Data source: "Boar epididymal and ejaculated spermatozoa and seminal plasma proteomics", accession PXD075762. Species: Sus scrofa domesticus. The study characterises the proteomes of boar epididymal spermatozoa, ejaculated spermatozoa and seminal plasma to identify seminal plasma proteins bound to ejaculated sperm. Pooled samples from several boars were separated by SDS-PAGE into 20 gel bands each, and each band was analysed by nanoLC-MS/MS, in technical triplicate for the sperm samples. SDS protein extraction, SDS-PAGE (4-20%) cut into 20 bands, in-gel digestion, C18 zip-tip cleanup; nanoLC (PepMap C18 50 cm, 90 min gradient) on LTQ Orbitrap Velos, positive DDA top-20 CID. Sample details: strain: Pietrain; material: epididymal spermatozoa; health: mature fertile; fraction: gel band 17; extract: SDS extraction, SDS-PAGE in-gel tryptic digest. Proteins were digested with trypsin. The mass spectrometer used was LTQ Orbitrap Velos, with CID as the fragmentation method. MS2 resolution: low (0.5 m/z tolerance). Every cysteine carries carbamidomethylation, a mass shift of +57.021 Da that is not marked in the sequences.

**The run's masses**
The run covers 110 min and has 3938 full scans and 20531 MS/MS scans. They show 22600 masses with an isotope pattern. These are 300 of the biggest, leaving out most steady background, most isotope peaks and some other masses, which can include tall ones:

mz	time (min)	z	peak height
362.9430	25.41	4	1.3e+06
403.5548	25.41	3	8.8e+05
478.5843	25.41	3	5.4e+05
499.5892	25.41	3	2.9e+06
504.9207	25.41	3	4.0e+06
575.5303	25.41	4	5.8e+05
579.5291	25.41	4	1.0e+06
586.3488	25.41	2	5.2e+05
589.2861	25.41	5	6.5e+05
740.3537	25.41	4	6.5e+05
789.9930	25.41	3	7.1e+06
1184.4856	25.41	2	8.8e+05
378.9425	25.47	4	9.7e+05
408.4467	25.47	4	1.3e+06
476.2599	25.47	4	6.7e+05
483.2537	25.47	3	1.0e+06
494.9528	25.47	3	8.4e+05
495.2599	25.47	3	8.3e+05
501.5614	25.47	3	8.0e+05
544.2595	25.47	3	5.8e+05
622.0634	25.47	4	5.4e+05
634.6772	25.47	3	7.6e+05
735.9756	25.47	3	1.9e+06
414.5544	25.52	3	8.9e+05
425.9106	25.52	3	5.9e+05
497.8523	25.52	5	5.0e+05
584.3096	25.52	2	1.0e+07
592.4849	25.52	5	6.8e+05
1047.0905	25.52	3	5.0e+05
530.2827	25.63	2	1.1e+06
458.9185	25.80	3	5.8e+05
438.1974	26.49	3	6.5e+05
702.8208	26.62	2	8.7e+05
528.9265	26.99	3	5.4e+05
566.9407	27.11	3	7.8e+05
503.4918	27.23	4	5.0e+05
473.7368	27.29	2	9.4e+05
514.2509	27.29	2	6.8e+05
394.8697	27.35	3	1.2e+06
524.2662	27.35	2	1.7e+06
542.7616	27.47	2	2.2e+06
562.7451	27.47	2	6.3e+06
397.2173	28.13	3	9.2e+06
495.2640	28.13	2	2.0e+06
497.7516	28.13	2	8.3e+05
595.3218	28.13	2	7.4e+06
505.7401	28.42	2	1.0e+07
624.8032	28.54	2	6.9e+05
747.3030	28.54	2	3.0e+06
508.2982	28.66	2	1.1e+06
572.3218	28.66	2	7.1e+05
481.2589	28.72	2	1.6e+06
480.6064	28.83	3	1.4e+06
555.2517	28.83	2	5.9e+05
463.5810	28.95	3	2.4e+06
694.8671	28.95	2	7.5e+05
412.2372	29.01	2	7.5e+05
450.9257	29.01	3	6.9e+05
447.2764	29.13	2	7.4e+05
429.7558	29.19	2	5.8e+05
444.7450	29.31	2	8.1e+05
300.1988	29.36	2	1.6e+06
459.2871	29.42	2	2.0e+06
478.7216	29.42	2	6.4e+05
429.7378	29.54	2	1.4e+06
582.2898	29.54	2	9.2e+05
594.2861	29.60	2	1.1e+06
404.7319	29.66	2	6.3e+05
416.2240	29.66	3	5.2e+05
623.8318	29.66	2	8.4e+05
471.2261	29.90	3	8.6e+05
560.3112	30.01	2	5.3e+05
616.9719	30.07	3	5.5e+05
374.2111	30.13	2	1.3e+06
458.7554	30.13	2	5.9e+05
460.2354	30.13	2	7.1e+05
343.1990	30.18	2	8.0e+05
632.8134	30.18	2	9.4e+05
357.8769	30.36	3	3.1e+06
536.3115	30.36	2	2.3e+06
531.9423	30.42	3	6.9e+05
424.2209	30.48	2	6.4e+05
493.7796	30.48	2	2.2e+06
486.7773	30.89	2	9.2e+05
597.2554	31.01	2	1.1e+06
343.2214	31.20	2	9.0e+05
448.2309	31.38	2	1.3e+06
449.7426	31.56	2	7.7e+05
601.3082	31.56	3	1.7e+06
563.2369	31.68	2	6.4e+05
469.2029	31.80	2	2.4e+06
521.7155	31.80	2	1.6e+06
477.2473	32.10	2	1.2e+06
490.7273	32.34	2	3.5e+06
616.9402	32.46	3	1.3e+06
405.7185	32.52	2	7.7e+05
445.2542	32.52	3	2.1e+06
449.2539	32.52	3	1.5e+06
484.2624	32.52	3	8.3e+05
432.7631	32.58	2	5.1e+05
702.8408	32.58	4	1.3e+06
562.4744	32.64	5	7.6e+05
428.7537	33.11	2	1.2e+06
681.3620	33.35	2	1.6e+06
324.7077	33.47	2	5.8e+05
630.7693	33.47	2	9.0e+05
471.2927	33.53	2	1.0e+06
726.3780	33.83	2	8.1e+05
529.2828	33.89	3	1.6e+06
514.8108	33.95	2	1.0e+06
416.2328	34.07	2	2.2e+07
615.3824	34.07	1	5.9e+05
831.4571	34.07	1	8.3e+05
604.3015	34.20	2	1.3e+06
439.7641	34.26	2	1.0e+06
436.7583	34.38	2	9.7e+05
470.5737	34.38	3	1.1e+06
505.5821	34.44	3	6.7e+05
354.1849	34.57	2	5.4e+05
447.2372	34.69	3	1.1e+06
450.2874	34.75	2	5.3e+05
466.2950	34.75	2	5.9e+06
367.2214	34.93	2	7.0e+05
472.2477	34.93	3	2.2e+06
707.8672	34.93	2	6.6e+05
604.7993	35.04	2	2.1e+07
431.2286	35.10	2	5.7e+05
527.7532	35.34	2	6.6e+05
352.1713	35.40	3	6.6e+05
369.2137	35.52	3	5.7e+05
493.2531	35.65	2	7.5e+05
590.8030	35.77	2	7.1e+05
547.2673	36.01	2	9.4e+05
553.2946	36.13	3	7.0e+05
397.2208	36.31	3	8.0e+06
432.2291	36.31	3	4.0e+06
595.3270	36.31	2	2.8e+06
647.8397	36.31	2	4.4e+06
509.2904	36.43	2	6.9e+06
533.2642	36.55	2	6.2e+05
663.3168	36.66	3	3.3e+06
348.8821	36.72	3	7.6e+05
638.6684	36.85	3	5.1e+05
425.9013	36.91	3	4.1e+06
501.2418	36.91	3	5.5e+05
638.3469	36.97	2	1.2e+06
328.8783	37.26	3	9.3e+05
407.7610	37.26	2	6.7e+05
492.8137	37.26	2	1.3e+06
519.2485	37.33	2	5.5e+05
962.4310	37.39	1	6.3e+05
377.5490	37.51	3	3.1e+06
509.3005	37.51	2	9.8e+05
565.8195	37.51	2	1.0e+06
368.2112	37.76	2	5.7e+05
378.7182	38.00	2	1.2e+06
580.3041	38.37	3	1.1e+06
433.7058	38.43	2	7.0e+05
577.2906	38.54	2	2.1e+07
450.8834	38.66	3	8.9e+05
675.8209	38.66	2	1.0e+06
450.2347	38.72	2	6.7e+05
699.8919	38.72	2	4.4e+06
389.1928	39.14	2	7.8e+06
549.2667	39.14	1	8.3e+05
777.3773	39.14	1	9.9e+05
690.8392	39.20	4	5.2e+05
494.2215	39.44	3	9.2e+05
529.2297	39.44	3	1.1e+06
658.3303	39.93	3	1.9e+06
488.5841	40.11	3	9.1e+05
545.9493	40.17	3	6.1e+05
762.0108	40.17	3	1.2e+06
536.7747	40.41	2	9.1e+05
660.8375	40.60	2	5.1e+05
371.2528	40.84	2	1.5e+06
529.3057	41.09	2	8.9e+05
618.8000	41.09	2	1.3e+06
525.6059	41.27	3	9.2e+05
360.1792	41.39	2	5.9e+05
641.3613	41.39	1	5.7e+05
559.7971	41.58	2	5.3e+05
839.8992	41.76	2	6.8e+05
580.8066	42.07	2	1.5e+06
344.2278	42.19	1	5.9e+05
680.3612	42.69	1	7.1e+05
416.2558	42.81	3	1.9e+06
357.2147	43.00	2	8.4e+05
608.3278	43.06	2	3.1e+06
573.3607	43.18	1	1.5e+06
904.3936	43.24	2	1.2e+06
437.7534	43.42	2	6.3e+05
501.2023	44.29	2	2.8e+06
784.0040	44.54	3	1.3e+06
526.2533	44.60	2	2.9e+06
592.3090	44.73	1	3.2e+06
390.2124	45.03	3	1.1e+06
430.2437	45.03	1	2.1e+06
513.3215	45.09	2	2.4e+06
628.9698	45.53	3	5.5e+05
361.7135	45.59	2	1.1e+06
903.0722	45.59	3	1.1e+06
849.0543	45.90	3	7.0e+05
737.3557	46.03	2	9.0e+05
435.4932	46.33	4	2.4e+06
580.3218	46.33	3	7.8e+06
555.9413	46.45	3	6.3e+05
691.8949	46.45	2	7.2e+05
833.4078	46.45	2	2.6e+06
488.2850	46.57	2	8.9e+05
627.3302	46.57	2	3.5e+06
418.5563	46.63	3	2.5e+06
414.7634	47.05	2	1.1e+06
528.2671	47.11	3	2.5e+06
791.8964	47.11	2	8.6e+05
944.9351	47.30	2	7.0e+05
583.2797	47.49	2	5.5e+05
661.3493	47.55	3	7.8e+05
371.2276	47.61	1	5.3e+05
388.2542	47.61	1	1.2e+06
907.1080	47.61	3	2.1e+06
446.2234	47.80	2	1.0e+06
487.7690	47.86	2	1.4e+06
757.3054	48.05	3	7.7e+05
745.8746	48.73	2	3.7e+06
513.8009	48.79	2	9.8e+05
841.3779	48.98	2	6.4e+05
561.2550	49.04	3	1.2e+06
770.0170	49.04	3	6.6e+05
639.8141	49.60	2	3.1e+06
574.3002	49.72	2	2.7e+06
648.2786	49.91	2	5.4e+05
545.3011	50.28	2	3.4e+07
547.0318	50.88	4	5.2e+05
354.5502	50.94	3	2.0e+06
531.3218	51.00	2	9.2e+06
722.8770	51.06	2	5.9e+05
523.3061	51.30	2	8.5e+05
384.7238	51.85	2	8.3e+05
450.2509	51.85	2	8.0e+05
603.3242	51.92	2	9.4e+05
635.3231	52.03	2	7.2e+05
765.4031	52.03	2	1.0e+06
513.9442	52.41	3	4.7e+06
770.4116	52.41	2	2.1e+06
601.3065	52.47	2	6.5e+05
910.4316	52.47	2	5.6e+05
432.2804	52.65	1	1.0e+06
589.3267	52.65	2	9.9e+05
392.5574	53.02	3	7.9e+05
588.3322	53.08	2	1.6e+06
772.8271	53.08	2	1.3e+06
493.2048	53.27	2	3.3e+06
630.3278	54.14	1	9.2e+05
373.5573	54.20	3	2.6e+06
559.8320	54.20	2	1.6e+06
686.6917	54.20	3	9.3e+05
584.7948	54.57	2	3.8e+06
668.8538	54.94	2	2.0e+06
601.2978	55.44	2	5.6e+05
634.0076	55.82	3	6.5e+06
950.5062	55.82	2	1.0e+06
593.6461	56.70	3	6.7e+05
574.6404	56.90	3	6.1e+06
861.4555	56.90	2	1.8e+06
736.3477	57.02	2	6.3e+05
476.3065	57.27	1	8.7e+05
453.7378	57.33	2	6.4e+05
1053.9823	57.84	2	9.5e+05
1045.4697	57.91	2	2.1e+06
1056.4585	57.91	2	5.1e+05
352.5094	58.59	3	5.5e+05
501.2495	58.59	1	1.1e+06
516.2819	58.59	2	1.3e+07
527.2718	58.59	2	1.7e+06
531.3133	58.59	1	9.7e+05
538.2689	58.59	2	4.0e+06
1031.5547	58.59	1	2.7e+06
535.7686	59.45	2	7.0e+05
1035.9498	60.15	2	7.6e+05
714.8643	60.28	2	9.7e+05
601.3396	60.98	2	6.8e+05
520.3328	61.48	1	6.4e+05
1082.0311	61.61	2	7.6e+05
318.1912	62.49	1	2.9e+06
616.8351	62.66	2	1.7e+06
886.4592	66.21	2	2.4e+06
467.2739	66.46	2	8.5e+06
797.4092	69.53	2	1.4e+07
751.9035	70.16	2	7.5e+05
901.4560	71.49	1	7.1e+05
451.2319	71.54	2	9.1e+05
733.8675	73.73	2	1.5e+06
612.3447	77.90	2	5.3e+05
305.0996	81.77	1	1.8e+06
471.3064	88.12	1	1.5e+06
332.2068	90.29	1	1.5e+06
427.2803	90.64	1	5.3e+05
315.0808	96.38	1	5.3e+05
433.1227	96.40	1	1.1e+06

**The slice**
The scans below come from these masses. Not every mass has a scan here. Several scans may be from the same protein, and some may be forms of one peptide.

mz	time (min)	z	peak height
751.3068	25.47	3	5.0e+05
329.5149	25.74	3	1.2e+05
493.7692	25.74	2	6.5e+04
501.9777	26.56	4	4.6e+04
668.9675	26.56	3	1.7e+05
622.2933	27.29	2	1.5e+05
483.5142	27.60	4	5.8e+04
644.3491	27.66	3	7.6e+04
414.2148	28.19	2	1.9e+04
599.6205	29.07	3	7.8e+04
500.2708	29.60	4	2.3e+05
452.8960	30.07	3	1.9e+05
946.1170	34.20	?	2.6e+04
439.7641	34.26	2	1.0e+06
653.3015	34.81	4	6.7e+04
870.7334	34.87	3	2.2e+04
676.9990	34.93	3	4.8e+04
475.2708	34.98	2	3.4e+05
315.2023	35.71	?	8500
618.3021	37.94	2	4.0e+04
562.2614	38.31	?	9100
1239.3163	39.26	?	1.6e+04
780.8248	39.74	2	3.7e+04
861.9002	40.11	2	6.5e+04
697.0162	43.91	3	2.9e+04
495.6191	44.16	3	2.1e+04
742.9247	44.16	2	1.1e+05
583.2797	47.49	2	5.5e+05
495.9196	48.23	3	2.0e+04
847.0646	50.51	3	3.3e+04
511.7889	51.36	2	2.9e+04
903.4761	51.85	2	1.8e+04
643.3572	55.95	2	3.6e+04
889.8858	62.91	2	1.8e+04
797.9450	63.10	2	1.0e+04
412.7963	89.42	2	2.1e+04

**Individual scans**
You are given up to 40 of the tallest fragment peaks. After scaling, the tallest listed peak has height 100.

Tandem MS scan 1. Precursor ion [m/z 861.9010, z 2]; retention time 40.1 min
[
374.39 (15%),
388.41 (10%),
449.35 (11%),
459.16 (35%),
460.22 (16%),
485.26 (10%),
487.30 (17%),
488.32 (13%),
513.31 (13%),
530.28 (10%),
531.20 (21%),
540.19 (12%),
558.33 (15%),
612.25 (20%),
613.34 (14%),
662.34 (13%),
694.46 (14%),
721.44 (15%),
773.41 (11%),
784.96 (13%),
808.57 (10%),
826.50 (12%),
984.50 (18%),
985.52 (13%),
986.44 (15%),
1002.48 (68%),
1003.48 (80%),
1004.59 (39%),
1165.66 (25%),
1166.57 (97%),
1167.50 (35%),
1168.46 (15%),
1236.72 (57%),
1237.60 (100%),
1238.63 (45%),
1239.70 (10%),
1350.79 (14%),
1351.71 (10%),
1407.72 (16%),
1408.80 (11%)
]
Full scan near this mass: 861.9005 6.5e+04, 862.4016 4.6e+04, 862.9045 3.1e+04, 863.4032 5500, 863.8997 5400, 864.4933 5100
Possible identities:
#1 VGCGIAYCPNQENLK (prob. 0.90)
Labelled peaks: y3 at 374.39, y8 at 1002.48, y9 at 1165.66, y10 at 1236.72, b5 at 487.30, b6 at 558.33, b7 at 721.44, y8-H2O at 984.50, a6 at 530.28

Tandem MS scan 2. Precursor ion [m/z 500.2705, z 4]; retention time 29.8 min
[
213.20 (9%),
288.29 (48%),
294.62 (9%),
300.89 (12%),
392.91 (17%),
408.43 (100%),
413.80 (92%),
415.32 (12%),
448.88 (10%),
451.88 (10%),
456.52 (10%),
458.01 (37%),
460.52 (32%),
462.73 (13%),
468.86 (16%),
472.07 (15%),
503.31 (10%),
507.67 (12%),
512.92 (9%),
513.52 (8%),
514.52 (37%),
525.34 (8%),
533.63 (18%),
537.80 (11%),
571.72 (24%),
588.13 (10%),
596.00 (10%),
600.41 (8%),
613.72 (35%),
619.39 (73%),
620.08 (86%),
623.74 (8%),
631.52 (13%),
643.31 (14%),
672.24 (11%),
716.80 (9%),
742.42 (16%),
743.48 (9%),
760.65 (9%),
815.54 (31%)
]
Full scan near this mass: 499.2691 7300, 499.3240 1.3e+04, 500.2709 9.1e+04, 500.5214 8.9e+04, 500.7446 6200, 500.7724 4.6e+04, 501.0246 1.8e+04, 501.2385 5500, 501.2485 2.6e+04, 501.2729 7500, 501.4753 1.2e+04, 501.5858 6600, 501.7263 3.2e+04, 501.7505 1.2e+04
Possible identities:
#1 TEEVEGVINLGNALVERR (prob. 0.99)
Labelled peaks: y5 at 672.24, y8²⁺ at 458.01, y9²⁺ at 514.52, b5 at 588.13, y10²⁺ or b11²⁺ at 571.72

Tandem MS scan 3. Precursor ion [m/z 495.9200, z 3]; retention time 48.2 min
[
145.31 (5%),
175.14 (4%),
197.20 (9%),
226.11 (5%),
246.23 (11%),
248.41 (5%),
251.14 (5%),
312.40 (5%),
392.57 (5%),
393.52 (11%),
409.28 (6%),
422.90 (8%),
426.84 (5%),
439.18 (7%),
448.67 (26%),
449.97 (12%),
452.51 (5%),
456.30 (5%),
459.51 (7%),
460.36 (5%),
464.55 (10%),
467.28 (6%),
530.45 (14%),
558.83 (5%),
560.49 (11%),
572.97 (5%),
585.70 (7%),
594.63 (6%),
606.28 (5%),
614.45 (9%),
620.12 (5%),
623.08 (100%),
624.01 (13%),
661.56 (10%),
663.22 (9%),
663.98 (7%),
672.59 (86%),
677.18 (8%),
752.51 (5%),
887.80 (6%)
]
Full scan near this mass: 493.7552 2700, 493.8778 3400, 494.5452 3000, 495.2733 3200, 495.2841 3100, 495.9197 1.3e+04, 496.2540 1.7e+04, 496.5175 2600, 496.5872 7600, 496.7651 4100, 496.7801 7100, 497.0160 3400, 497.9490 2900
Possible identities:
#1 AAVGQGDFSLLDHR (prob. 0.99)
Labelled peaks: y11²⁺ at 623.08, y12²⁺ at 672.59, y12³⁺ at 448.67, y12-H2O²⁺ at 663.22, b10-H2O²⁺ at 464.55, y9²⁺ or b11²⁺ at 530.45

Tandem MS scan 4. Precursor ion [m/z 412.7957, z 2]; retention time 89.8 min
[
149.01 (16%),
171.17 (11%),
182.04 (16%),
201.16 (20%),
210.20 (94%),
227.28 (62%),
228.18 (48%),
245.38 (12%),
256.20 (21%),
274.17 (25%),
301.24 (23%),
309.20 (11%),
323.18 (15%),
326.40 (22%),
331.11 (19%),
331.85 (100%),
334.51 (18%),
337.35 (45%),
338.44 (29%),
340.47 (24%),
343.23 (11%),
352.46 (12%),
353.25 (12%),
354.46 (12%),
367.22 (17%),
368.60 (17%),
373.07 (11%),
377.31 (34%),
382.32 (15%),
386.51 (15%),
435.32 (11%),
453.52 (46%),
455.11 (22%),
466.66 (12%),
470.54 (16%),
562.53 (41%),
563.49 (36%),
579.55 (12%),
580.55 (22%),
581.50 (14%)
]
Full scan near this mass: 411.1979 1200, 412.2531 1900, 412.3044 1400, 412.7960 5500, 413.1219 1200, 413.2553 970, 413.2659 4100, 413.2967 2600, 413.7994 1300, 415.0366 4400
Possible identities: unidentified

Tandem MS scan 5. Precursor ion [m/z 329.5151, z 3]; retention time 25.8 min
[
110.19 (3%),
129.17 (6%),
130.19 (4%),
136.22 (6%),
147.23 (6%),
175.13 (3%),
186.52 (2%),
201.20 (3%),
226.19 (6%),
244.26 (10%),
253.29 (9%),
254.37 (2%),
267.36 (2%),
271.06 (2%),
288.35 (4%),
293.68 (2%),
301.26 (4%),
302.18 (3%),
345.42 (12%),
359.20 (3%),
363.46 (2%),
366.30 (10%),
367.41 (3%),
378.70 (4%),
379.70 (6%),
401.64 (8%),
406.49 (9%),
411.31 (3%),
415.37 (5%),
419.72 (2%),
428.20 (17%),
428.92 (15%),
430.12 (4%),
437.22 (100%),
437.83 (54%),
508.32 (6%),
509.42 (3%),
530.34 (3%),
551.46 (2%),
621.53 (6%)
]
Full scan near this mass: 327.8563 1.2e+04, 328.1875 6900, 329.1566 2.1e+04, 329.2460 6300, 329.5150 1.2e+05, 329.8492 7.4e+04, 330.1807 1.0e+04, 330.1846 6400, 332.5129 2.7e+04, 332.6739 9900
Possible identities:
#1 IDHLYTPK (prob. 0.99)
Labelled peaks: y1 at 147.23, y2 at 244.26, y3 at 345.42, y4 at 508.32, y5 at 621.53, y7²⁺ at 437.22, b3 at 366.30, y1-H2O at 129.17, a2 at 201.20, H immonium at 110.19, Y immonium at 136.22, b3 13C at 367.41, y4 13C at 509.42

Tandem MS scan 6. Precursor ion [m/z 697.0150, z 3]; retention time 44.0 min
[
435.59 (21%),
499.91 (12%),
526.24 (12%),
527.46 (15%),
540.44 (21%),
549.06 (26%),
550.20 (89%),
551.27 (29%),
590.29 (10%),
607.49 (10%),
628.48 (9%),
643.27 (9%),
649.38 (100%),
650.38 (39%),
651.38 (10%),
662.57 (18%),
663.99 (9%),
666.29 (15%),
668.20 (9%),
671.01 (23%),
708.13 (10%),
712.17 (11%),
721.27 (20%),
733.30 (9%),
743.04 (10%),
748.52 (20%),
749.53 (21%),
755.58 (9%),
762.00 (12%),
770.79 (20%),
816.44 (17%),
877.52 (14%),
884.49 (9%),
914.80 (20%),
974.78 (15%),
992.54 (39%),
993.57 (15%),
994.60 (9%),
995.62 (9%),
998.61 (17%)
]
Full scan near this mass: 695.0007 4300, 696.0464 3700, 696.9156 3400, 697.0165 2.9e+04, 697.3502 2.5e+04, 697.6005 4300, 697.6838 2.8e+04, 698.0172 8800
Possible identities:
#1 RLQQTQN[+0.9840]QVDEVVDIM[+15.9949]R (prob. 0.40)
#2 RLQQTQNQ[+0.9840]VDEVVDIM[+15.9949]R (prob. 0.25)
#3 RLQQ[+0.9840]TQNQVDEVVDIM[+15.9949]R (prob. 0.10)
#4 RLQ[+0.9840]QTQNQVDEVVDIM[+15.9949]R (prob. 0.10)
Labelled peaks for the first candidate: y4 at 550.20, y5 at 649.38, y6 at 748.52, y7 at 877.52, y8 at 992.54, y11²⁺ at 668.20, b4 at 526.24, b6 at 755.58, b8 at 998.61, b8²⁺ at 499.91, b12²⁺ at 721.27, b13²⁺ at 770.79, b15²⁺ at 884.49, y4 13C at 551.27, y5 13C at 650.38, y8 13C at 993.57

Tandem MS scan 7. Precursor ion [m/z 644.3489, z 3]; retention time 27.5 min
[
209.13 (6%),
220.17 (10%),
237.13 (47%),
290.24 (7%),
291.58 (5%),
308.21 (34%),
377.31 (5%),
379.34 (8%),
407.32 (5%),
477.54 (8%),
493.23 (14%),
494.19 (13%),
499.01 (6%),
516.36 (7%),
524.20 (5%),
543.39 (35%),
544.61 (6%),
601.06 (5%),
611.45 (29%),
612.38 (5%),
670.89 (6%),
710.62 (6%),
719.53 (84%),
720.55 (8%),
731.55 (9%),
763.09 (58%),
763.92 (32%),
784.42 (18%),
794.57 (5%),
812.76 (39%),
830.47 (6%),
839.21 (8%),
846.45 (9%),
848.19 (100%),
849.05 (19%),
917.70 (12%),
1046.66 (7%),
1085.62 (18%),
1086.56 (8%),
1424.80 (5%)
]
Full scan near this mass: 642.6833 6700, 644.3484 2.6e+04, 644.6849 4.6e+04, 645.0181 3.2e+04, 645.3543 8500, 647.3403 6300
Possible identities:
#1 VHAVSPPGTPAGESKEIVR (prob. 0.99)
Labelled peaks: y4 at 516.36, y6 at 731.55, y8 at 917.70, y10 at 1085.62, y10²⁺ at 543.39, y13²⁺ at 670.89, y14²⁺ at 719.53, y15²⁺ at 763.09, y16²⁺ at 812.76, y17²⁺ at 848.19, y18³⁺ at 611.45, b2 at 237.13, b3 at 308.21, b4 at 407.32, b9 at 846.45, b13²⁺ at 601.06, y14-H2O²⁺ at 710.62, y17-H2O²⁺ at 839.21, b2-NH3 at 220.17, b3-H2O at 290.24, b11-H2O²⁺ at 499.01, a2 at 209.13, a4 at 379.34, y10 13C at 1086.56

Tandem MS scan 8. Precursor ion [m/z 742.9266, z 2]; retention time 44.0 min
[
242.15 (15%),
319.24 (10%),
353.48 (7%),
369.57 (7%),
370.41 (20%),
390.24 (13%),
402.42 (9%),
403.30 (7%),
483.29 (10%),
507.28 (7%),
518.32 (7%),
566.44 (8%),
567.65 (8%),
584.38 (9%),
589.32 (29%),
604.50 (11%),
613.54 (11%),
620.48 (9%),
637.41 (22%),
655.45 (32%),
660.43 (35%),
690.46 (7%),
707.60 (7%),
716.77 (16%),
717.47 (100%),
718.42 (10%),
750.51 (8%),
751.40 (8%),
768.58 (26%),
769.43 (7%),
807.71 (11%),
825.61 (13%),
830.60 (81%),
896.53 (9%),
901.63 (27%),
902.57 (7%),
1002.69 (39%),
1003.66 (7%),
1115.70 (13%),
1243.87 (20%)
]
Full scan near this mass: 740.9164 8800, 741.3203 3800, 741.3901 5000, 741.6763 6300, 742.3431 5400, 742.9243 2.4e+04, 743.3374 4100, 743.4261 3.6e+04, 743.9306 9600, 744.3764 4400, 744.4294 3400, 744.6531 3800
Possible identities:
#1 IQQLTALGAAQATAK (prob. 0.99)
Labelled peaks: y3 at 319.24, y4 at 390.24, y5 at 518.32, y6 at 589.32, y7 at 660.43, y8 at 717.47, y9 at 830.60, y10 at 901.63, y11 at 1002.69, y12 at 1115.70, y13 at 1243.87, b2 at 242.15, b3 at 370.41, b4 at 483.29, b5 at 584.38, b6 at 655.45, b7 at 768.58, b8 at 825.61, b9 at 896.53, y13-H2O²⁺ at 613.54, b3-NH3 at 353.48, b5-H2O at 566.44, b6-H2O at 637.41, b7-H2O at 750.51, b8-H2O at 807.71, y8 13C at 718.42, b7 13C at 769.43, y10 13C at 902.57, y11 13C at 1003.66

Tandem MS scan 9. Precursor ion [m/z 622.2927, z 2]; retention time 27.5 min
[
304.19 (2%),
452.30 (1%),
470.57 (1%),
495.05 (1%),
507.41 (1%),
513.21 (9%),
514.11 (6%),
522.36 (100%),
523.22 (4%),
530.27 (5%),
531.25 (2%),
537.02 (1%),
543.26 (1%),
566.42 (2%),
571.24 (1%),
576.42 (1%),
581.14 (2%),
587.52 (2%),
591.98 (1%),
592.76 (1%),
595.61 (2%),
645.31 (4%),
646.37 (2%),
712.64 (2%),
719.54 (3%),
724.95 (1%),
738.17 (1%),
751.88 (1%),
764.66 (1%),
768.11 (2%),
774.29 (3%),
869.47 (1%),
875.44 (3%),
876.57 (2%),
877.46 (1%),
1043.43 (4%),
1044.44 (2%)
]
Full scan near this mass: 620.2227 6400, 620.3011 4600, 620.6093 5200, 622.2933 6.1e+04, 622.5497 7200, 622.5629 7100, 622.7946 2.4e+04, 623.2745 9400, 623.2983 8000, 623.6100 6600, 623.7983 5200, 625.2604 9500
Possible identities:
#1 SIPATEDPEER (prob. 0.99)
Labelled peaks: y2 at 304.19, y4 at 530.27, y5 at 645.31, y6 at 774.29, y7 at 875.44, y9 at 1043.43, y9²⁺ at 522.36, y4-NH3 at 513.21, y4 13C at 531.25, y5 13C at 646.37, y7 13C at 876.57, y9 13C at 1044.44

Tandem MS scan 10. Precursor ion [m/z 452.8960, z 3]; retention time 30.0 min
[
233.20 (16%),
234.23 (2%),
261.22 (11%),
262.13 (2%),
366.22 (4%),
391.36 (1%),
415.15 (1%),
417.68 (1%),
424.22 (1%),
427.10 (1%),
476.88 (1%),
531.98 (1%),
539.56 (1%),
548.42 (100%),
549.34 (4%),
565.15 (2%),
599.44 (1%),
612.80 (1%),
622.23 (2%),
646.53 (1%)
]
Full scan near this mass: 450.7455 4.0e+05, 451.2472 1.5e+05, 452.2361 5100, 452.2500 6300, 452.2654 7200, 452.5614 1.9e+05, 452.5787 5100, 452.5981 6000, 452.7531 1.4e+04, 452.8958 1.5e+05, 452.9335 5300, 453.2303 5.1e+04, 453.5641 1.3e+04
Possible identities:
#1 M[+15.9949]LQALAAHDAGSR (prob. 0.55)
#2 anything else (prob. 0.45)
Labelled peaks: y11³⁺ at 366.22, b2 at 261.22, b11²⁺ at 548.42, a2 at 233.20

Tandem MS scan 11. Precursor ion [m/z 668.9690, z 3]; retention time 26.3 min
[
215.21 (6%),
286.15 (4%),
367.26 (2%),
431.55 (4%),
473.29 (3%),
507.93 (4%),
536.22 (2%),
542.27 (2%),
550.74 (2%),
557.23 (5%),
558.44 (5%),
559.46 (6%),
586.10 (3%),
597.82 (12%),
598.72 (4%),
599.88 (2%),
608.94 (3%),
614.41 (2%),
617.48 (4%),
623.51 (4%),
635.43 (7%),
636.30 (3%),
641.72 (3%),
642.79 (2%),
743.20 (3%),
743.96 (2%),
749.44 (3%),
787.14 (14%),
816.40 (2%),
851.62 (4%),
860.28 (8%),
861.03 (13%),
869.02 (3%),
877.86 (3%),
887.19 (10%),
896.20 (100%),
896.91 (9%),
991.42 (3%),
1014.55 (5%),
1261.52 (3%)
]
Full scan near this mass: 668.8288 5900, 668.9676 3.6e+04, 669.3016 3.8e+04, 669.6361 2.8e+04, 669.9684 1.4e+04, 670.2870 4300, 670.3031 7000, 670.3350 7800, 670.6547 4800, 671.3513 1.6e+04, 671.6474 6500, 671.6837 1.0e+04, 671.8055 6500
Possible identities:
#1 TLAFSSHSCPTCVGEHSK (prob. 0.90)
Labelled peaks: y5 at 557.23, y7 at 816.40, y9 at 1014.55, y9²⁺ at 507.93, y11 at 1261.52, y14²⁺ at 787.14, y15²⁺ at 860.28, y16²⁺ at 896.20, y16³⁺ at 597.82, b2 at 215.21, b3 at 286.15, b9 at 991.42, y16-H2O²⁺ or y16-NH3²⁺ at 887.19

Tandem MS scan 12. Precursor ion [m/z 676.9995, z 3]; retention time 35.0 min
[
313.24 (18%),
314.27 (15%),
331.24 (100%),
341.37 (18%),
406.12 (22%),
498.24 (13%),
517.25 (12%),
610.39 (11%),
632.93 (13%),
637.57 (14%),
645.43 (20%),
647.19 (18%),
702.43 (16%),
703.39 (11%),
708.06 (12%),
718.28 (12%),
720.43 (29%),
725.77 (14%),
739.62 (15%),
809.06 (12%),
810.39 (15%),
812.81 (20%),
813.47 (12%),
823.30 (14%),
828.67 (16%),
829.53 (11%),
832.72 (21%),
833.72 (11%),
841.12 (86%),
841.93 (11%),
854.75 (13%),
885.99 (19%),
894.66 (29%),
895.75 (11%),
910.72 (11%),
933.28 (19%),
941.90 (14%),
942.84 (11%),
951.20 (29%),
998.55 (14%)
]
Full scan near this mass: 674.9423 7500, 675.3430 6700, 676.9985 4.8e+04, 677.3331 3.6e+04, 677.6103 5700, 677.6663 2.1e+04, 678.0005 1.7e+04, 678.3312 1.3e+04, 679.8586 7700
Possible identities:
#1 KIVKETEGM[+15.9949]NYWQGW[+15.9949]K (prob. 0.60)
#2 KIVKETEGM[+15.9949]NYW[+15.9949]QGWK (prob. 0.05)
#3 anything else (prob. 0.35)
Labelled peaks for the first candidate: y5 at 720.43, y14²⁺ at 894.66, y15²⁺ at 951.20, b3 at 341.37, b7 at 828.67, b13²⁺ at 812.81, b14²⁺ at 841.12, y2-H2O at 331.24, y5-H2O at 702.43, b12-H2O²⁺ at 739.62, b9²⁺ or y4-NH3 at 517.25

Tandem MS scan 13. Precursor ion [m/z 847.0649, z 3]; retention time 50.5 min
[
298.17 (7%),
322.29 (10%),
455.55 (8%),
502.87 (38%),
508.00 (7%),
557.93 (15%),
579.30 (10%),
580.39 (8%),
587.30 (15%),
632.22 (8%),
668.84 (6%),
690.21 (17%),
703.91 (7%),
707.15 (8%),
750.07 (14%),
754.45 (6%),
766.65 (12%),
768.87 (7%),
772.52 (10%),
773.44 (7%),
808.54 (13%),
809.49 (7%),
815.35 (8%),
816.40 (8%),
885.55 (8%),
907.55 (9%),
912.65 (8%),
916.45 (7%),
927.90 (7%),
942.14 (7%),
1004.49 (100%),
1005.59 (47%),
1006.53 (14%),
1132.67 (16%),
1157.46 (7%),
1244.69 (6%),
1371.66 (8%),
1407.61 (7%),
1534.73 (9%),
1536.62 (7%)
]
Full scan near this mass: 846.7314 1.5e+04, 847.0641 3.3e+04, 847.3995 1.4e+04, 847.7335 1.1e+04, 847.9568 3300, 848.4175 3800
Possible identities:
#1 KYYSTEIQDDYQPVTQQEFR isolated at M+1 (prob. 0.90)
Labelled peaks: y2 at 322.29, y4 at 579.30, y5 at 707.15, y6 at 808.54, y7 at 907.55, y8 at 1004.49, y8²⁺ at 502.87, y9 at 1132.67, b3 at 455.55, b6 at 772.52, b7 at 885.55, b11²⁺ at 703.91, b12 at 1534.73, b13²⁺ at 816.40, b15²⁺ at 916.45, y6 13C at 809.49, y8 13C at 1005.59

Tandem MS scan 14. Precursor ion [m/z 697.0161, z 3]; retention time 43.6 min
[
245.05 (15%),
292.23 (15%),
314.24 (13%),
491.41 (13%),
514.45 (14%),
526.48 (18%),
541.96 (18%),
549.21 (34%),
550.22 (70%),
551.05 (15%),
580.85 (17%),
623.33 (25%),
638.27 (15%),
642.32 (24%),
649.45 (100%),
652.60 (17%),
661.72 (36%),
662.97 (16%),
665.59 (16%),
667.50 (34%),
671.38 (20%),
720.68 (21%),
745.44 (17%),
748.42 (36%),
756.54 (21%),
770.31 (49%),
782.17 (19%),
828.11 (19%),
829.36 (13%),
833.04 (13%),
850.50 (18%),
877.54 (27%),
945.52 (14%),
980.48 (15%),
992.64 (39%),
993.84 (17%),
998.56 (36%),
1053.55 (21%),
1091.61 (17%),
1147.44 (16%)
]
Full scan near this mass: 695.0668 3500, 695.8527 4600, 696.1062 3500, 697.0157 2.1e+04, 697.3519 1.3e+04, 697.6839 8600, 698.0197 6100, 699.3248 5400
Possible identities:
#1 RLQQTQ[+0.9840]NQVDEVVDIM[+15.9949]R (prob. 0.45)
#2 RLQQTQN[+0.9840]QVDEVVDIM[+15.9949]R (prob. 0.15)
#3 RLQ[+0.9840]QTQNQVDEVVDIM[+15.9949]R (prob. 0.15)
#4 RLQQ[+0.9840]TQNQVDEVVDIM[+15.9949]R (prob. 0.10)
#5 anything else (prob. 0.15)
Labelled peaks for the first candidate: y4 at 550.22, y5 at 649.45, y6 at 748.42, y7 at 877.54, y8 at 992.64, y9 at 1091.61, y11²⁺ at 667.50, b4 at 526.48, b5²⁺ at 314.24, b6 at 756.54, b8 at 998.56, b9²⁺ at 549.21, b11²⁺ at 671.38, b13²⁺ at 770.31, b14²⁺ at 828.11, y4 13C at 551.05

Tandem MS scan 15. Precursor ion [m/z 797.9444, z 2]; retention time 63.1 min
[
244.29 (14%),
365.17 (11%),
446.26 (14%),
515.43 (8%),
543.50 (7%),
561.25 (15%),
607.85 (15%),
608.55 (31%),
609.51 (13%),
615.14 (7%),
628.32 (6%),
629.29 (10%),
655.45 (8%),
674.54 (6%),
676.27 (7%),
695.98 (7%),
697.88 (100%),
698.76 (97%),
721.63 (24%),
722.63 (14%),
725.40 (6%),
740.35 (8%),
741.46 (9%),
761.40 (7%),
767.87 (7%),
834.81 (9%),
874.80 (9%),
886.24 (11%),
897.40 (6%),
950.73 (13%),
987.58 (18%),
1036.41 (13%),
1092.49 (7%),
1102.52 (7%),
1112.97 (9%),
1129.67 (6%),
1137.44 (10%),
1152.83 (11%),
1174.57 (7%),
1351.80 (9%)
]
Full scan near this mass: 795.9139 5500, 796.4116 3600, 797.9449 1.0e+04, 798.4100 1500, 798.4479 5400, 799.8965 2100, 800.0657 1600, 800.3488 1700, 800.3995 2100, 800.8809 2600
Possible identities:
#1 LSPGQYDLLPAPVPK (prob. 0.99)
Labelled peaks: y2 at 244.29, y6 at 608.55, y7 at 721.63, y8 at 834.81, y10 at 1112.97, y13²⁺ at 697.88, y14²⁺ at 741.46, b7 at 761.40, b8 at 874.80, b9 at 987.58, b13 at 1351.80, b6-H2O at 628.32, b6-NH3 at 629.29, y6 13C at 609.51, y7 13C at 722.63

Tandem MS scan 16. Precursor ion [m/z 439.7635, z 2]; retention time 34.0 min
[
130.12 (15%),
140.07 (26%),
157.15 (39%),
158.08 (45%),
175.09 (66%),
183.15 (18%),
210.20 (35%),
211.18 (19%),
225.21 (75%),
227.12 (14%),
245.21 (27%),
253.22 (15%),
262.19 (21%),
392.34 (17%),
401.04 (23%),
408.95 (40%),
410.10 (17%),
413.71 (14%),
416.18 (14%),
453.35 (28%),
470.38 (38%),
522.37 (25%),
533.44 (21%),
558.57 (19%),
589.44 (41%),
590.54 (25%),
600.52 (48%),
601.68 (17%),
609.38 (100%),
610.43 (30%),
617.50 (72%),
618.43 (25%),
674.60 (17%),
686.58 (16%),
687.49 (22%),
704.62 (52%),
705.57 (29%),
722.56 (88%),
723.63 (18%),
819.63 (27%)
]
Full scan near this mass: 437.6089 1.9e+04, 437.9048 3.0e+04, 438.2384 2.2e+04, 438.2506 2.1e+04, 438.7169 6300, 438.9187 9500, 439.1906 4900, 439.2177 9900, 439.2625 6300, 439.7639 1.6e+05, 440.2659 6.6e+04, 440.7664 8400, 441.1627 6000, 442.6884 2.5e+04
Possible identities:
#1 RLSLFSR (prob. 0.99)
Labelled peaks: y1 at 175.09, y2 at 262.19, y4 at 522.37, y5 at 609.38, y6 at 722.56, b4 at 470.38, b5 at 617.50, b6 at 704.62, y1-H2O at 157.15, y2-NH3 at 245.21, y3-NH3 at 392.34, b2-NH3 at 253.22, b4-NH3 at 453.35, b6-H2O at 686.58, b6-NH3 at 687.49, y5 13C at 610.43, b5 13C at 618.43, b6 13C at 705.57, y6 13C at 723.63

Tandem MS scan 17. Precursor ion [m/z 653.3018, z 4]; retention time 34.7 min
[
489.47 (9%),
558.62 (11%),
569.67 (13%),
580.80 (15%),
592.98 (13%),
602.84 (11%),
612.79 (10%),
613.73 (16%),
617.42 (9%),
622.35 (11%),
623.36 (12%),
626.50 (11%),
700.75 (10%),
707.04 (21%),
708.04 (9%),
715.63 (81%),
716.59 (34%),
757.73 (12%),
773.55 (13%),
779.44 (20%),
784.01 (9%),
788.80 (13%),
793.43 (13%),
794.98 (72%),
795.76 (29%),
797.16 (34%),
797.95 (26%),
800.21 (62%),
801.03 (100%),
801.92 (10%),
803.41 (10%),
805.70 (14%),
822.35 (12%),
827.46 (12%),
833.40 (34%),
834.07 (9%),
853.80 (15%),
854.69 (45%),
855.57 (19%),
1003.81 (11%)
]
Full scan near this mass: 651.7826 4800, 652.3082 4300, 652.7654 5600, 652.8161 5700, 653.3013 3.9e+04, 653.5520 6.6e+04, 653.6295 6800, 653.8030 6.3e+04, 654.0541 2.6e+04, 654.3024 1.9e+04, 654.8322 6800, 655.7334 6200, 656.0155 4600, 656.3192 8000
Possible identities:
#1 IVKETEGM[+15.9949]NYWQGWKNHCEGK (prob. 0.99)
Labelled peaks: y10²⁺ at 622.35, y11²⁺ at 715.63, y12²⁺ at 797.16, y13²⁺ at 853.80, y19³⁺ at 800.21, y20³⁺ at 833.40

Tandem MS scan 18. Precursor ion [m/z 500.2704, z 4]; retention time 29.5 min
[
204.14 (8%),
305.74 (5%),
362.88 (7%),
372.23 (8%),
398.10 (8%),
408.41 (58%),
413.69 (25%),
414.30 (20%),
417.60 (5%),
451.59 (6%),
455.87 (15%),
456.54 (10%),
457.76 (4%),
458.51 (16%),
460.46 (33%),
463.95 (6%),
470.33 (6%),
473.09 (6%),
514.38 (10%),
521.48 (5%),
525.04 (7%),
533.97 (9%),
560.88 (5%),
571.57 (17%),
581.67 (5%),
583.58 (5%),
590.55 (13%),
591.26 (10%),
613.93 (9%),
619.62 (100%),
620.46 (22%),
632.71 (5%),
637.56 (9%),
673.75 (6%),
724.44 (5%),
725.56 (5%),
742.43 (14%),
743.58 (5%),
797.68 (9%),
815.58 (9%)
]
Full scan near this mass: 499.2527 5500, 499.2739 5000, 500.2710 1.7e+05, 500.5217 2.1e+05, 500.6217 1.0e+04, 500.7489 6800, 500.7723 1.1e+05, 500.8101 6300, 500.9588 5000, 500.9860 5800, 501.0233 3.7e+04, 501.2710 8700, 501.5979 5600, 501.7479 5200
Possible identities:
#1 TEEVEGVINLGNALVERR (prob. 0.90)
Labelled peaks: y3 at 460.46, y6²⁺ at 372.23, y9²⁺ at 514.38, y6-H2O at 725.56, b10-H2O²⁺ at 533.97, y10²⁺ or b11²⁺ at 571.57

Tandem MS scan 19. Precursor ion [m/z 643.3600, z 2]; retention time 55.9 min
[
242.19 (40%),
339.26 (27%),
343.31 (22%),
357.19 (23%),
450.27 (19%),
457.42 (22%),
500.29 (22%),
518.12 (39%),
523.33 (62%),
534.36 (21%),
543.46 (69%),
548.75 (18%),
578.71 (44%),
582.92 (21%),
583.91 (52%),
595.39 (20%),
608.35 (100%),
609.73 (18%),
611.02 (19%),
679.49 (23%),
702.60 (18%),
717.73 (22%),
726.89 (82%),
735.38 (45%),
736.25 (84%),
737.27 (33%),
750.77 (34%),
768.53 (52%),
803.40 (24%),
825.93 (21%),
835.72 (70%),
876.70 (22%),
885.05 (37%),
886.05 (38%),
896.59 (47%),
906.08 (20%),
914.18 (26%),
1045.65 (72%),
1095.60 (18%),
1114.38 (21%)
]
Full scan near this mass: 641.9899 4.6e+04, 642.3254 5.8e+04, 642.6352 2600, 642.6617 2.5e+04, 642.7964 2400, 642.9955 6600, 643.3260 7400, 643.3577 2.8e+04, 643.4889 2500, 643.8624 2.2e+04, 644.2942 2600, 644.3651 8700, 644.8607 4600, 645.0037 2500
Compared with scan 8, the neutral mass is about 199.13 Da lighter. Recurring here: that scan's b2, b7 and b9. Shifted by that mass: scan 8's y8 to 518.12 (y6 here), y10 to 702.60 (y8 here), y11 to 803.40 (y9 here).
Possible identities:
#1 IQQLTALGAAQAT (prob. 0.99)
Labelled peaks: y6 at 518.12, y8 at 702.60, y9 at 803.40, b2 at 242.19, b7 at 768.53, b9 at 896.59, b11 at 1095.60, y6-H2O at 500.29

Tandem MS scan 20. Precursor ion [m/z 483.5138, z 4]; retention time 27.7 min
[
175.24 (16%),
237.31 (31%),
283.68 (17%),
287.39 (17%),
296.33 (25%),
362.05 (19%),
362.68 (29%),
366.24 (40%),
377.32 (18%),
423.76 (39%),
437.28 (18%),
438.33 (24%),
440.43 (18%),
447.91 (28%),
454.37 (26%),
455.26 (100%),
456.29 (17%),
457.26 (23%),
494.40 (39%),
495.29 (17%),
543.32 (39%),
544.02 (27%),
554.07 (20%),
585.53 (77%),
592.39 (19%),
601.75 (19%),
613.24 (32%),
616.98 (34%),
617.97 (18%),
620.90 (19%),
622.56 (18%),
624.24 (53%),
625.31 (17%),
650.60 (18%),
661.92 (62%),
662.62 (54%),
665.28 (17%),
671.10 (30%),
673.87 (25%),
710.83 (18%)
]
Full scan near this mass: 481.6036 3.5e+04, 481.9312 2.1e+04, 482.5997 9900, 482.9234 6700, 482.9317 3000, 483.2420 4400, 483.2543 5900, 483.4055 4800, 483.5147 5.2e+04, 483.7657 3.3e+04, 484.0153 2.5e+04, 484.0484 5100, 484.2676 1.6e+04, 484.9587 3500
The same neutral mass as scan 7, in a different charge state and at about the same time. Shared peaks include that scan's b2, y10²⁺ and y13²⁺.
Possible identities:
#1 VHAVSPPGTPAGESKEIVR (prob. 0.90)
Labelled peaks: y1 at 175.24, y6²⁺ at 366.24, y10²⁺ at 543.32, y10³⁺ at 362.68, y12²⁺ at 622.56, y13²⁺ at 671.10, y13³⁺ at 447.91, b2 at 237.31, b5 at 494.40, b6²⁺ at 296.33, b9²⁺ at 423.76, b5 13C at 495.29

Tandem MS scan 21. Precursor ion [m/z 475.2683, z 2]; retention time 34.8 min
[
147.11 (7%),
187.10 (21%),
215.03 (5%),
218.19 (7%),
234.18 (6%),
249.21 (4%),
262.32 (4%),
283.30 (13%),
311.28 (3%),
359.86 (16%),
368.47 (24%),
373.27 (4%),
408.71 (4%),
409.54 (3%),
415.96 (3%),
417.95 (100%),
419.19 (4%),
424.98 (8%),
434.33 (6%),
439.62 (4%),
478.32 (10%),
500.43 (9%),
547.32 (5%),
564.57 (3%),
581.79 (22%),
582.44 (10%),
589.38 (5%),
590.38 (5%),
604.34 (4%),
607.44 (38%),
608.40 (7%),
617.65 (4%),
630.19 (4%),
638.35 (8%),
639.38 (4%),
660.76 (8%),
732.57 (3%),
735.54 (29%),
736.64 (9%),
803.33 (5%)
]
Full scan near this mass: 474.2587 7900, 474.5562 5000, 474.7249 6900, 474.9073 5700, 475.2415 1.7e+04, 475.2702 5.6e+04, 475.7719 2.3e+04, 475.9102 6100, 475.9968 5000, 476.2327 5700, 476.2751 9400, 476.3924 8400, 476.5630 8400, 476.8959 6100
Possible identities: unassigned

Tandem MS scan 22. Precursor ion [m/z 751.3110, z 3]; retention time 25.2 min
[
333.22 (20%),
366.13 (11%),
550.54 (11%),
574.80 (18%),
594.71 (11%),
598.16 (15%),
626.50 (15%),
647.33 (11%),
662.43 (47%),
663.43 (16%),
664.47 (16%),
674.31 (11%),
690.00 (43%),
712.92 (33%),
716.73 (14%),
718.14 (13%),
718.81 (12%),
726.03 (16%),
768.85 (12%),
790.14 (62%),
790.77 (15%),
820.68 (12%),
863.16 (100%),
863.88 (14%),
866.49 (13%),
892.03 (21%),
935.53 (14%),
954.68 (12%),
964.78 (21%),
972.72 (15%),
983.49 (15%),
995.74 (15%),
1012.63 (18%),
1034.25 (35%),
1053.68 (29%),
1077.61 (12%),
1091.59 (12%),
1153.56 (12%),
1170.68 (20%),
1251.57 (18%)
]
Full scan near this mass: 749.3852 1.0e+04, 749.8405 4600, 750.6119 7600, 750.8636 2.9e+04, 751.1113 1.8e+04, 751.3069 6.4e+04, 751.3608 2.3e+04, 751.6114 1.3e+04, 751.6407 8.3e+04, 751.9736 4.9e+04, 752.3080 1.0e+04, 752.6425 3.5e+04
Possible identities: no confident match

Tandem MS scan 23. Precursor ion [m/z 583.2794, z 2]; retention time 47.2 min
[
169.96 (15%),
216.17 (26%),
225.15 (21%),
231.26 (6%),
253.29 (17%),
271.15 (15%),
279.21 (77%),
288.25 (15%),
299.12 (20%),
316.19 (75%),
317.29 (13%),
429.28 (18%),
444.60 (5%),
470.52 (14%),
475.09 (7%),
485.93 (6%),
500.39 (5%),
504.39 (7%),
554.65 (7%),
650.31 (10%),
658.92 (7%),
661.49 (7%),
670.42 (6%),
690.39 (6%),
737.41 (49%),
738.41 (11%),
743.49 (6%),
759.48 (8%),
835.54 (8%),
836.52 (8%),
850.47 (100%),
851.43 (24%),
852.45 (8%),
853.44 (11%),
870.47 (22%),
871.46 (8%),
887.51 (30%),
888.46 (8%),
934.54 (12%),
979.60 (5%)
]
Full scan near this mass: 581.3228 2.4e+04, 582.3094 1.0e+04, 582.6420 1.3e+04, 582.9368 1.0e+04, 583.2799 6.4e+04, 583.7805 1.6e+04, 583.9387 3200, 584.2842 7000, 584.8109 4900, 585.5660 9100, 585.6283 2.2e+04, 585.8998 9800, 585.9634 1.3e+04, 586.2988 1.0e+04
Possible identities:
#1 WELSKDQPY (prob. 0.99)
Labelled peaks: y2 at 279.21, y5 at 650.31, y6 at 737.41, y7 at 850.47, y8 at 979.60, b2 at 316.19, b3 at 429.28, b6 at 759.48, b7 at 887.51, y4-H2O at 504.39, b2-NH3 at 299.12, b7-NH3 at 870.47, a2 at 288.25, y6 13C at 738.41, y7 13C at 851.43, b7-NH3 13C at 871.46, b7 13C at 888.46

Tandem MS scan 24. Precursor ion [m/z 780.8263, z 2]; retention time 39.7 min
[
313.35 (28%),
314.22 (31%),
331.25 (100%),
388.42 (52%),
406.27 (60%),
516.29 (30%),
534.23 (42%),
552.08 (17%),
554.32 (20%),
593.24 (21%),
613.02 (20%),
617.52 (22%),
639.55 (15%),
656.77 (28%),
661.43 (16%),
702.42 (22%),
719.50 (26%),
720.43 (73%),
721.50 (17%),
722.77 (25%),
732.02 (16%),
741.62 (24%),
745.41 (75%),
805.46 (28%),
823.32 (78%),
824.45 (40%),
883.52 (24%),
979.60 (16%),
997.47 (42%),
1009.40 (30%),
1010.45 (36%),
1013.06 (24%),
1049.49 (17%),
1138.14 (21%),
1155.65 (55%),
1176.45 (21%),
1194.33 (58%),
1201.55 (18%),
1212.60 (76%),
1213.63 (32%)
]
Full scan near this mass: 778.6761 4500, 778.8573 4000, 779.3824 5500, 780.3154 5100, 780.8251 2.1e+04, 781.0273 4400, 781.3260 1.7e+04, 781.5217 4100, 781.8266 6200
Possible identities:
#1 ETEGM[+15.9949]NYWQGW[+15.9949]K (prob. 0.65)
#2 anything else (prob. 0.35)
Labelled peaks: y3 at 406.27, y4 at 534.23, y5 at 720.43, y6 at 883.52, y7 at 997.47, y9 at 1201.55, b9 at 1155.65, b10 at 1212.60, y2-H2O at 331.25, y4-H2O at 516.29, y5-H2O at 702.42, b6-NH3 at 661.43, b7-H2O at 823.32, b8-H2O at 1009.40, b8-NH3 at 1010.45, y5 13C at 721.50, b7-H2O 13C at 824.45, b10 13C at 1213.63

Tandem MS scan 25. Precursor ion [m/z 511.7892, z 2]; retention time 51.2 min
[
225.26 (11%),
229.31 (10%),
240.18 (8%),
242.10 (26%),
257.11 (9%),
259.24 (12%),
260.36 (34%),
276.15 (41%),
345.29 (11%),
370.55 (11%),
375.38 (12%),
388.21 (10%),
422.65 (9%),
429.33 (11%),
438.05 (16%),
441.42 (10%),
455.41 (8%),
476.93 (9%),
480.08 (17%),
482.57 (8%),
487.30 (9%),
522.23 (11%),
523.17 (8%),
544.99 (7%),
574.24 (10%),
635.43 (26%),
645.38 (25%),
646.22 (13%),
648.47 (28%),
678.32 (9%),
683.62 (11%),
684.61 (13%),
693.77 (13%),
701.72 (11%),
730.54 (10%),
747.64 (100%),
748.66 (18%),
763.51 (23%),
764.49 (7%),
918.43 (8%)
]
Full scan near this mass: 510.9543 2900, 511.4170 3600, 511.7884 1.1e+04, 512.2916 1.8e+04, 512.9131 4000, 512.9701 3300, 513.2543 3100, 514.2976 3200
Possible identities:
#1 FQVM[+15.9949]IQKL (prob. 0.99)
Labelled peaks: y2 at 260.36, y3 at 388.21, y5 at 648.47, y6 at 747.64, b2 at 276.15, b3 at 375.38, b4 at 522.23, b5 at 635.43, b6 at 763.51, y6-NH3 at 730.54, b2-NH3 at 259.24, y6 13C at 748.66, b6 13C at 764.49

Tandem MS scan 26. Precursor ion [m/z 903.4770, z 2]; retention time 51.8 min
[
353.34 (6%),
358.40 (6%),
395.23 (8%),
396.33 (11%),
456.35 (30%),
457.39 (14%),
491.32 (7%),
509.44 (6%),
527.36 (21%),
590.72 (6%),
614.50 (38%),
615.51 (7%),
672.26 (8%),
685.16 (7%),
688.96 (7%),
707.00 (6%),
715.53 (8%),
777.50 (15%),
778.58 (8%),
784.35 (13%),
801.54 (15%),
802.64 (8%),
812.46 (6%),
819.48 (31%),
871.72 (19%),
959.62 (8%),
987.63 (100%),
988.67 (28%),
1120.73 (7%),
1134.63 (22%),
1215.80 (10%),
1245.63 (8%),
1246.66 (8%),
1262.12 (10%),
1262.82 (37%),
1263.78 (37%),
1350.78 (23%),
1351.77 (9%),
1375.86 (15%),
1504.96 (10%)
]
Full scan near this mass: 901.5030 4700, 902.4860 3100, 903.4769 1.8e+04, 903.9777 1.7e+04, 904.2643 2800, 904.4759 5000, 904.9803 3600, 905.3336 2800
Possible identities:
#1 SSQGAIQM[+15.9949]PLYSAPIVK (prob. 0.99)
Labelled peaks: y4 at 456.35, y5 at 527.36, y6 at 614.50, y7 at 777.50, y9 at 987.63, y10 at 1134.63, y11 at 1262.82, y12 at 1375.86, b7 at 672.26, b8 at 819.48, b13 at 1350.78, y5-H2O at 509.44, y11-NH3 at 1245.63, b8-H2O at 801.54, y6 13C at 615.51, y7 13C at 778.58, b8-H2O 13C at 802.64, y9 13C at 988.67, y11-NH3 13C at 1246.66, b13 13C at 1351.77

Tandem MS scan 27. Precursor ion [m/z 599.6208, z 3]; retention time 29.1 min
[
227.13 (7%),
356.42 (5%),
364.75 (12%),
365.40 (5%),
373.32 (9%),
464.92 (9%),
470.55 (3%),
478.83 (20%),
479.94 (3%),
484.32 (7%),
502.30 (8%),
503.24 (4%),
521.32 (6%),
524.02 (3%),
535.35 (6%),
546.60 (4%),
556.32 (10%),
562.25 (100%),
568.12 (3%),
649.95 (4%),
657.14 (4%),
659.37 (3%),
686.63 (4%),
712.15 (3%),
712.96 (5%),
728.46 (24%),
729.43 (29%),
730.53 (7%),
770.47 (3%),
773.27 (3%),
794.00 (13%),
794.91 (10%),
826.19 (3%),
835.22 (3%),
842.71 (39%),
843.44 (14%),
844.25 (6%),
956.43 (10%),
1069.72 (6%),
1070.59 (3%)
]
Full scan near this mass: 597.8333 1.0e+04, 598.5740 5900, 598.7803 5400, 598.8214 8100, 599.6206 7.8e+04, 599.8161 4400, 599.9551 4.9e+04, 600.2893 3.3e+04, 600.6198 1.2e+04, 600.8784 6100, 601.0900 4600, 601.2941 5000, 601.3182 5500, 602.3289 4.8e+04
Possible identities:
#1 IPECNREGIPEEPEK (prob. 0.99)
Labelled peaks: y3 at 373.32, y4 at 502.30, y6 at 728.46, y6²⁺ at 364.75, y12²⁺ at 729.43, y13²⁺ at 794.00, y14²⁺ at 842.71, y14³⁺ at 562.25, b6 at 770.47, b8 at 956.43, b8²⁺ at 478.83, b9 at 1069.72, b9²⁺ at 535.35, b12²⁺ at 712.96, b14²⁺ at 826.19, y4-H2O at 484.32, y14-H2O³⁺ or y14-NH3³⁺ at 556.32, b9 13C at 1070.59

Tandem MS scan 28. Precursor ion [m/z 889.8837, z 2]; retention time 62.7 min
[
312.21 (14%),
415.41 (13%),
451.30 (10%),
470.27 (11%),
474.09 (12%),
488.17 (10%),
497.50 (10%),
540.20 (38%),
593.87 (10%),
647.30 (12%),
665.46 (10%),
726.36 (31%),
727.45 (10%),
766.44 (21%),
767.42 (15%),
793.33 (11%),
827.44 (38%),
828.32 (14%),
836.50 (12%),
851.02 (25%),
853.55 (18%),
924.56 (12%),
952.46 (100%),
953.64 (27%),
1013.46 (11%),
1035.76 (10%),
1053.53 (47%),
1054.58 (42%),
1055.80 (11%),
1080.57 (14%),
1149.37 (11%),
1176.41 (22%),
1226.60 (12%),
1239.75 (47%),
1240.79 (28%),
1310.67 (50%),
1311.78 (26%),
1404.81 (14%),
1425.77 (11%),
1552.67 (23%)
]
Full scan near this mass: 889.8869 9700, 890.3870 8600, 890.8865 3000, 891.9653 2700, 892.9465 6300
Possible identities:
#1 ARYPDYSVTWADDGY (prob. 0.99)
Labelled peaks: y5 at 540.20, y6 at 726.36, y7 at 827.44, y9 at 1013.46, y10 at 1176.41, b4 at 488.17, b6 at 766.44, b7 at 853.55, b8 at 952.46, b9 at 1053.53, b10 at 1239.75, b11 at 1310.67, b12 at 1425.77, y4-H2O at 451.30, b4-H2O at 470.27, b7-NH3 at 836.50, a8 at 924.56, y6 13C at 727.45, y7 13C at 828.32, b8 13C at 953.64, b10 13C at 1240.79, b11 13C at 1311.78

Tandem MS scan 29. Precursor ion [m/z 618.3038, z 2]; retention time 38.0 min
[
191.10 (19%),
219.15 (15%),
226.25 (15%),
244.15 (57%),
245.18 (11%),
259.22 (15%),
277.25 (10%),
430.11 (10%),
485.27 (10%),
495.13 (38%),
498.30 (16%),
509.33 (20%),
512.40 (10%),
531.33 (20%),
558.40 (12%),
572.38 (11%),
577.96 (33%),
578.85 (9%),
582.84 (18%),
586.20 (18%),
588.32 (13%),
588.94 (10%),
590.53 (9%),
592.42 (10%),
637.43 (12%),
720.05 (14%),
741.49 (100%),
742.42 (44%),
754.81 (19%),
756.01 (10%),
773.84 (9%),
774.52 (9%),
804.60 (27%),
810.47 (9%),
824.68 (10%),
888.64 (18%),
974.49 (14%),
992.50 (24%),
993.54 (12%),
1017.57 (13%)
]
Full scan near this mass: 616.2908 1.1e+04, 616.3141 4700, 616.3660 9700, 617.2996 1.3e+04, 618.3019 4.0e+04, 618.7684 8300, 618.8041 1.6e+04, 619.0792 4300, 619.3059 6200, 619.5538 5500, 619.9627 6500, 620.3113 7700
Possible identities:
#1 AFEM[+15.9949]PLTADPK (prob. 0.99)
Labelled peaks: y2 at 244.15, y5 at 531.33, y7 at 741.49, y8 at 888.64, y9 at 1017.57, y9²⁺ at 509.33, y10²⁺ at 582.84, b2 at 219.15, b4 at 495.13, b5 at 592.42, b9 at 992.50, y2-H2O at 226.25, b9-H2O at 974.49, a2 at 191.10, y7 13C at 742.42, b9 13C at 993.54

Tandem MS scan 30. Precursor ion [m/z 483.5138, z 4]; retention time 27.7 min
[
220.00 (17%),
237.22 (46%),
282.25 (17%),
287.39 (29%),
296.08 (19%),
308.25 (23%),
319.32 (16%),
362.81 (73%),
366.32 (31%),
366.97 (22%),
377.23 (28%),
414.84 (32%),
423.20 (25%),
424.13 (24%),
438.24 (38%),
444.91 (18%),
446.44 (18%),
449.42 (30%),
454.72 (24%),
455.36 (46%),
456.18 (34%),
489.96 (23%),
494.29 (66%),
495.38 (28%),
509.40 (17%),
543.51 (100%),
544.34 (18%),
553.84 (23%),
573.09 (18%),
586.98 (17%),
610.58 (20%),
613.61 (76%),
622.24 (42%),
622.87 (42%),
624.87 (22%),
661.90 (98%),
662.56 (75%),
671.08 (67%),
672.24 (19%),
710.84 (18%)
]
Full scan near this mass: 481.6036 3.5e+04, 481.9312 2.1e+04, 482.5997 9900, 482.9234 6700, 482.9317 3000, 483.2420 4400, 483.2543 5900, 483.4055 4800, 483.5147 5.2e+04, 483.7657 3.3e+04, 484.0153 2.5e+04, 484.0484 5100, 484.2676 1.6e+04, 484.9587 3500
Same precursor as scan 20 and at about the same time. Recurring here: that scan's b2, b5, y6²⁺, y10²⁺, y10³⁺, y12²⁺ and y13²⁺.
Possible identities:
#1 VHAVSPPGTPAGESKEIVR (prob. 0.99)
Labelled peaks: y6²⁺ at 366.32, y10²⁺ at 543.51, y10³⁺ at 362.81, y12²⁺ at 622.24, y13²⁺ at 671.08, b2 at 237.22, b3 at 308.25, b5 at 494.29, b5 13C at 495.38

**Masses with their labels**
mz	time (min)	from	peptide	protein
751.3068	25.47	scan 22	unknown	-
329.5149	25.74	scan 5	IDHLYTPK	NTR domain-containing protein (A0A8D1C775)
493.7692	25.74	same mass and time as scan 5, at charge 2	IDHLYTPK	NTR domain-containing protein (A0A8D1C775)
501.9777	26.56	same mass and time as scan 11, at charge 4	TLAFSSHSCPTCVGEHSK	LYPD4
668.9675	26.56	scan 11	TLAFSSHSCPTCVGEHSK	LYPD4
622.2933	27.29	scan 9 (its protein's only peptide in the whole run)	SIPATEDPEER	Presenilin (A0A480YTG4) (rests on one peptide)
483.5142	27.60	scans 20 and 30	VHAVSPPGTPAGESKEIVR	PHPT1
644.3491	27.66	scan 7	VHAVSPPGTPAGESKEIVR	PHPT1
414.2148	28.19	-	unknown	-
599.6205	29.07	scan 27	IPECNREGIPEEPEK	TEX54
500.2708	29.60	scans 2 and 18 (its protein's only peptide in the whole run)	TEEVEGVINLGNALVERR	SPTA1 (rests on one peptide)
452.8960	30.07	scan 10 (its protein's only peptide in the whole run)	M[+15.9949]LQALAAHDAGSR (uncertain)	CUL9, if the peptide is right (rests on one peptide)
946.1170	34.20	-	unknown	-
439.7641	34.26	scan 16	RLSLFSR	TEX54
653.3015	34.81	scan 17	IVKETEGM[+15.9949]NYWQGWKNHCEGK	Lysozyme-like protein 1 (A0A8D0UA14)
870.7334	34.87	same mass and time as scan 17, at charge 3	IVKETEGM[+15.9949]NYWQGWKNHCEGK	Lysozyme-like protein 1 (A0A8D0UA14)
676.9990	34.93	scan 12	KIVKETEGM[+15.9949]NYWQGW[+15.9949]K (uncertain)	Lysozyme-like protein 1 (A0A8D0UA14), if the peptide is right
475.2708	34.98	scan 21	unknown	-
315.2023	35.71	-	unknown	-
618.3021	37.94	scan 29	AFEM[+15.9949]PLTADPK	LIPE
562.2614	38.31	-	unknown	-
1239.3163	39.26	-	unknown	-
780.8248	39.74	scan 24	ETEGM[+15.9949]NYWQGW[+15.9949]K (uncertain)	Lysozyme-like protein 1 (A0A8D0UA14), if the peptide is right
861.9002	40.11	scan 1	VGCGIAYCPNQENLK	CRISP2
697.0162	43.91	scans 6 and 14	RLQQTQ[+0.9840]NQVDEVVDIM[+15.9949]R (site uncertain)	VAMP3
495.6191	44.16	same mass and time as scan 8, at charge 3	IQQLTALGAAQATAK	PFDN5
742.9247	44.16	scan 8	IQQLTALGAAQATAK	PFDN5
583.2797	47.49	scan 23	WELSKDQPY	NDUFA7
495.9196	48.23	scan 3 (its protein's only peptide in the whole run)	AAVGQGDFSLLDHR	Protein SCO2 homolog, mitochondrial (A0A480JZJ6) (rests on one peptide)
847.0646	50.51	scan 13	KYYSTEIQDDYQPVTQQEFR isolated at M+1	PKD2L2
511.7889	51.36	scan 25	FQVM[+15.9949]IQKL	TRAPPC6B
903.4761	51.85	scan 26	SSQGAIQM[+15.9949]PLYSAPIVK	LIPE
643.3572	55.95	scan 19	IQQLTALGAAQAT	PFDN5
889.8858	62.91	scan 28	ARYPDYSVTWADDGY	PHPT1
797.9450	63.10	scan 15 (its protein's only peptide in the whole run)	LSPGQYDLLPAPVPK	Uncharacterized protein C2orf61 homolog (A0A480ERX7) (rests on one peptide)
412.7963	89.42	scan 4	unknown	-

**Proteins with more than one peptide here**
- Scans 7, 20, 28 and 30: 2 peptides of 14 kDa phosphohistidine phosphatase (PHPT1, P59083). These scans cover residues 28-46 and 112-126 of its 126 residues.
- Scans 8 and 19: 2 peptides of Prefoldin subunit 5 (PFDN5, A0A4X1WBA6). These scans cover residues 139-153 of its 154 residues.
- Scans 16 and 27: 2 peptides of Testis expressed 54 (TEX54, A0A8W4FMD0). These scans cover residues 82-88 and 109-123 of its 124 residues.
- Scans 26 and 29: 2 peptides of Hormone-sensitive lipase (LIPE, Q68J42). These scans cover residues 273-283 and 647-663 of its 764 residues.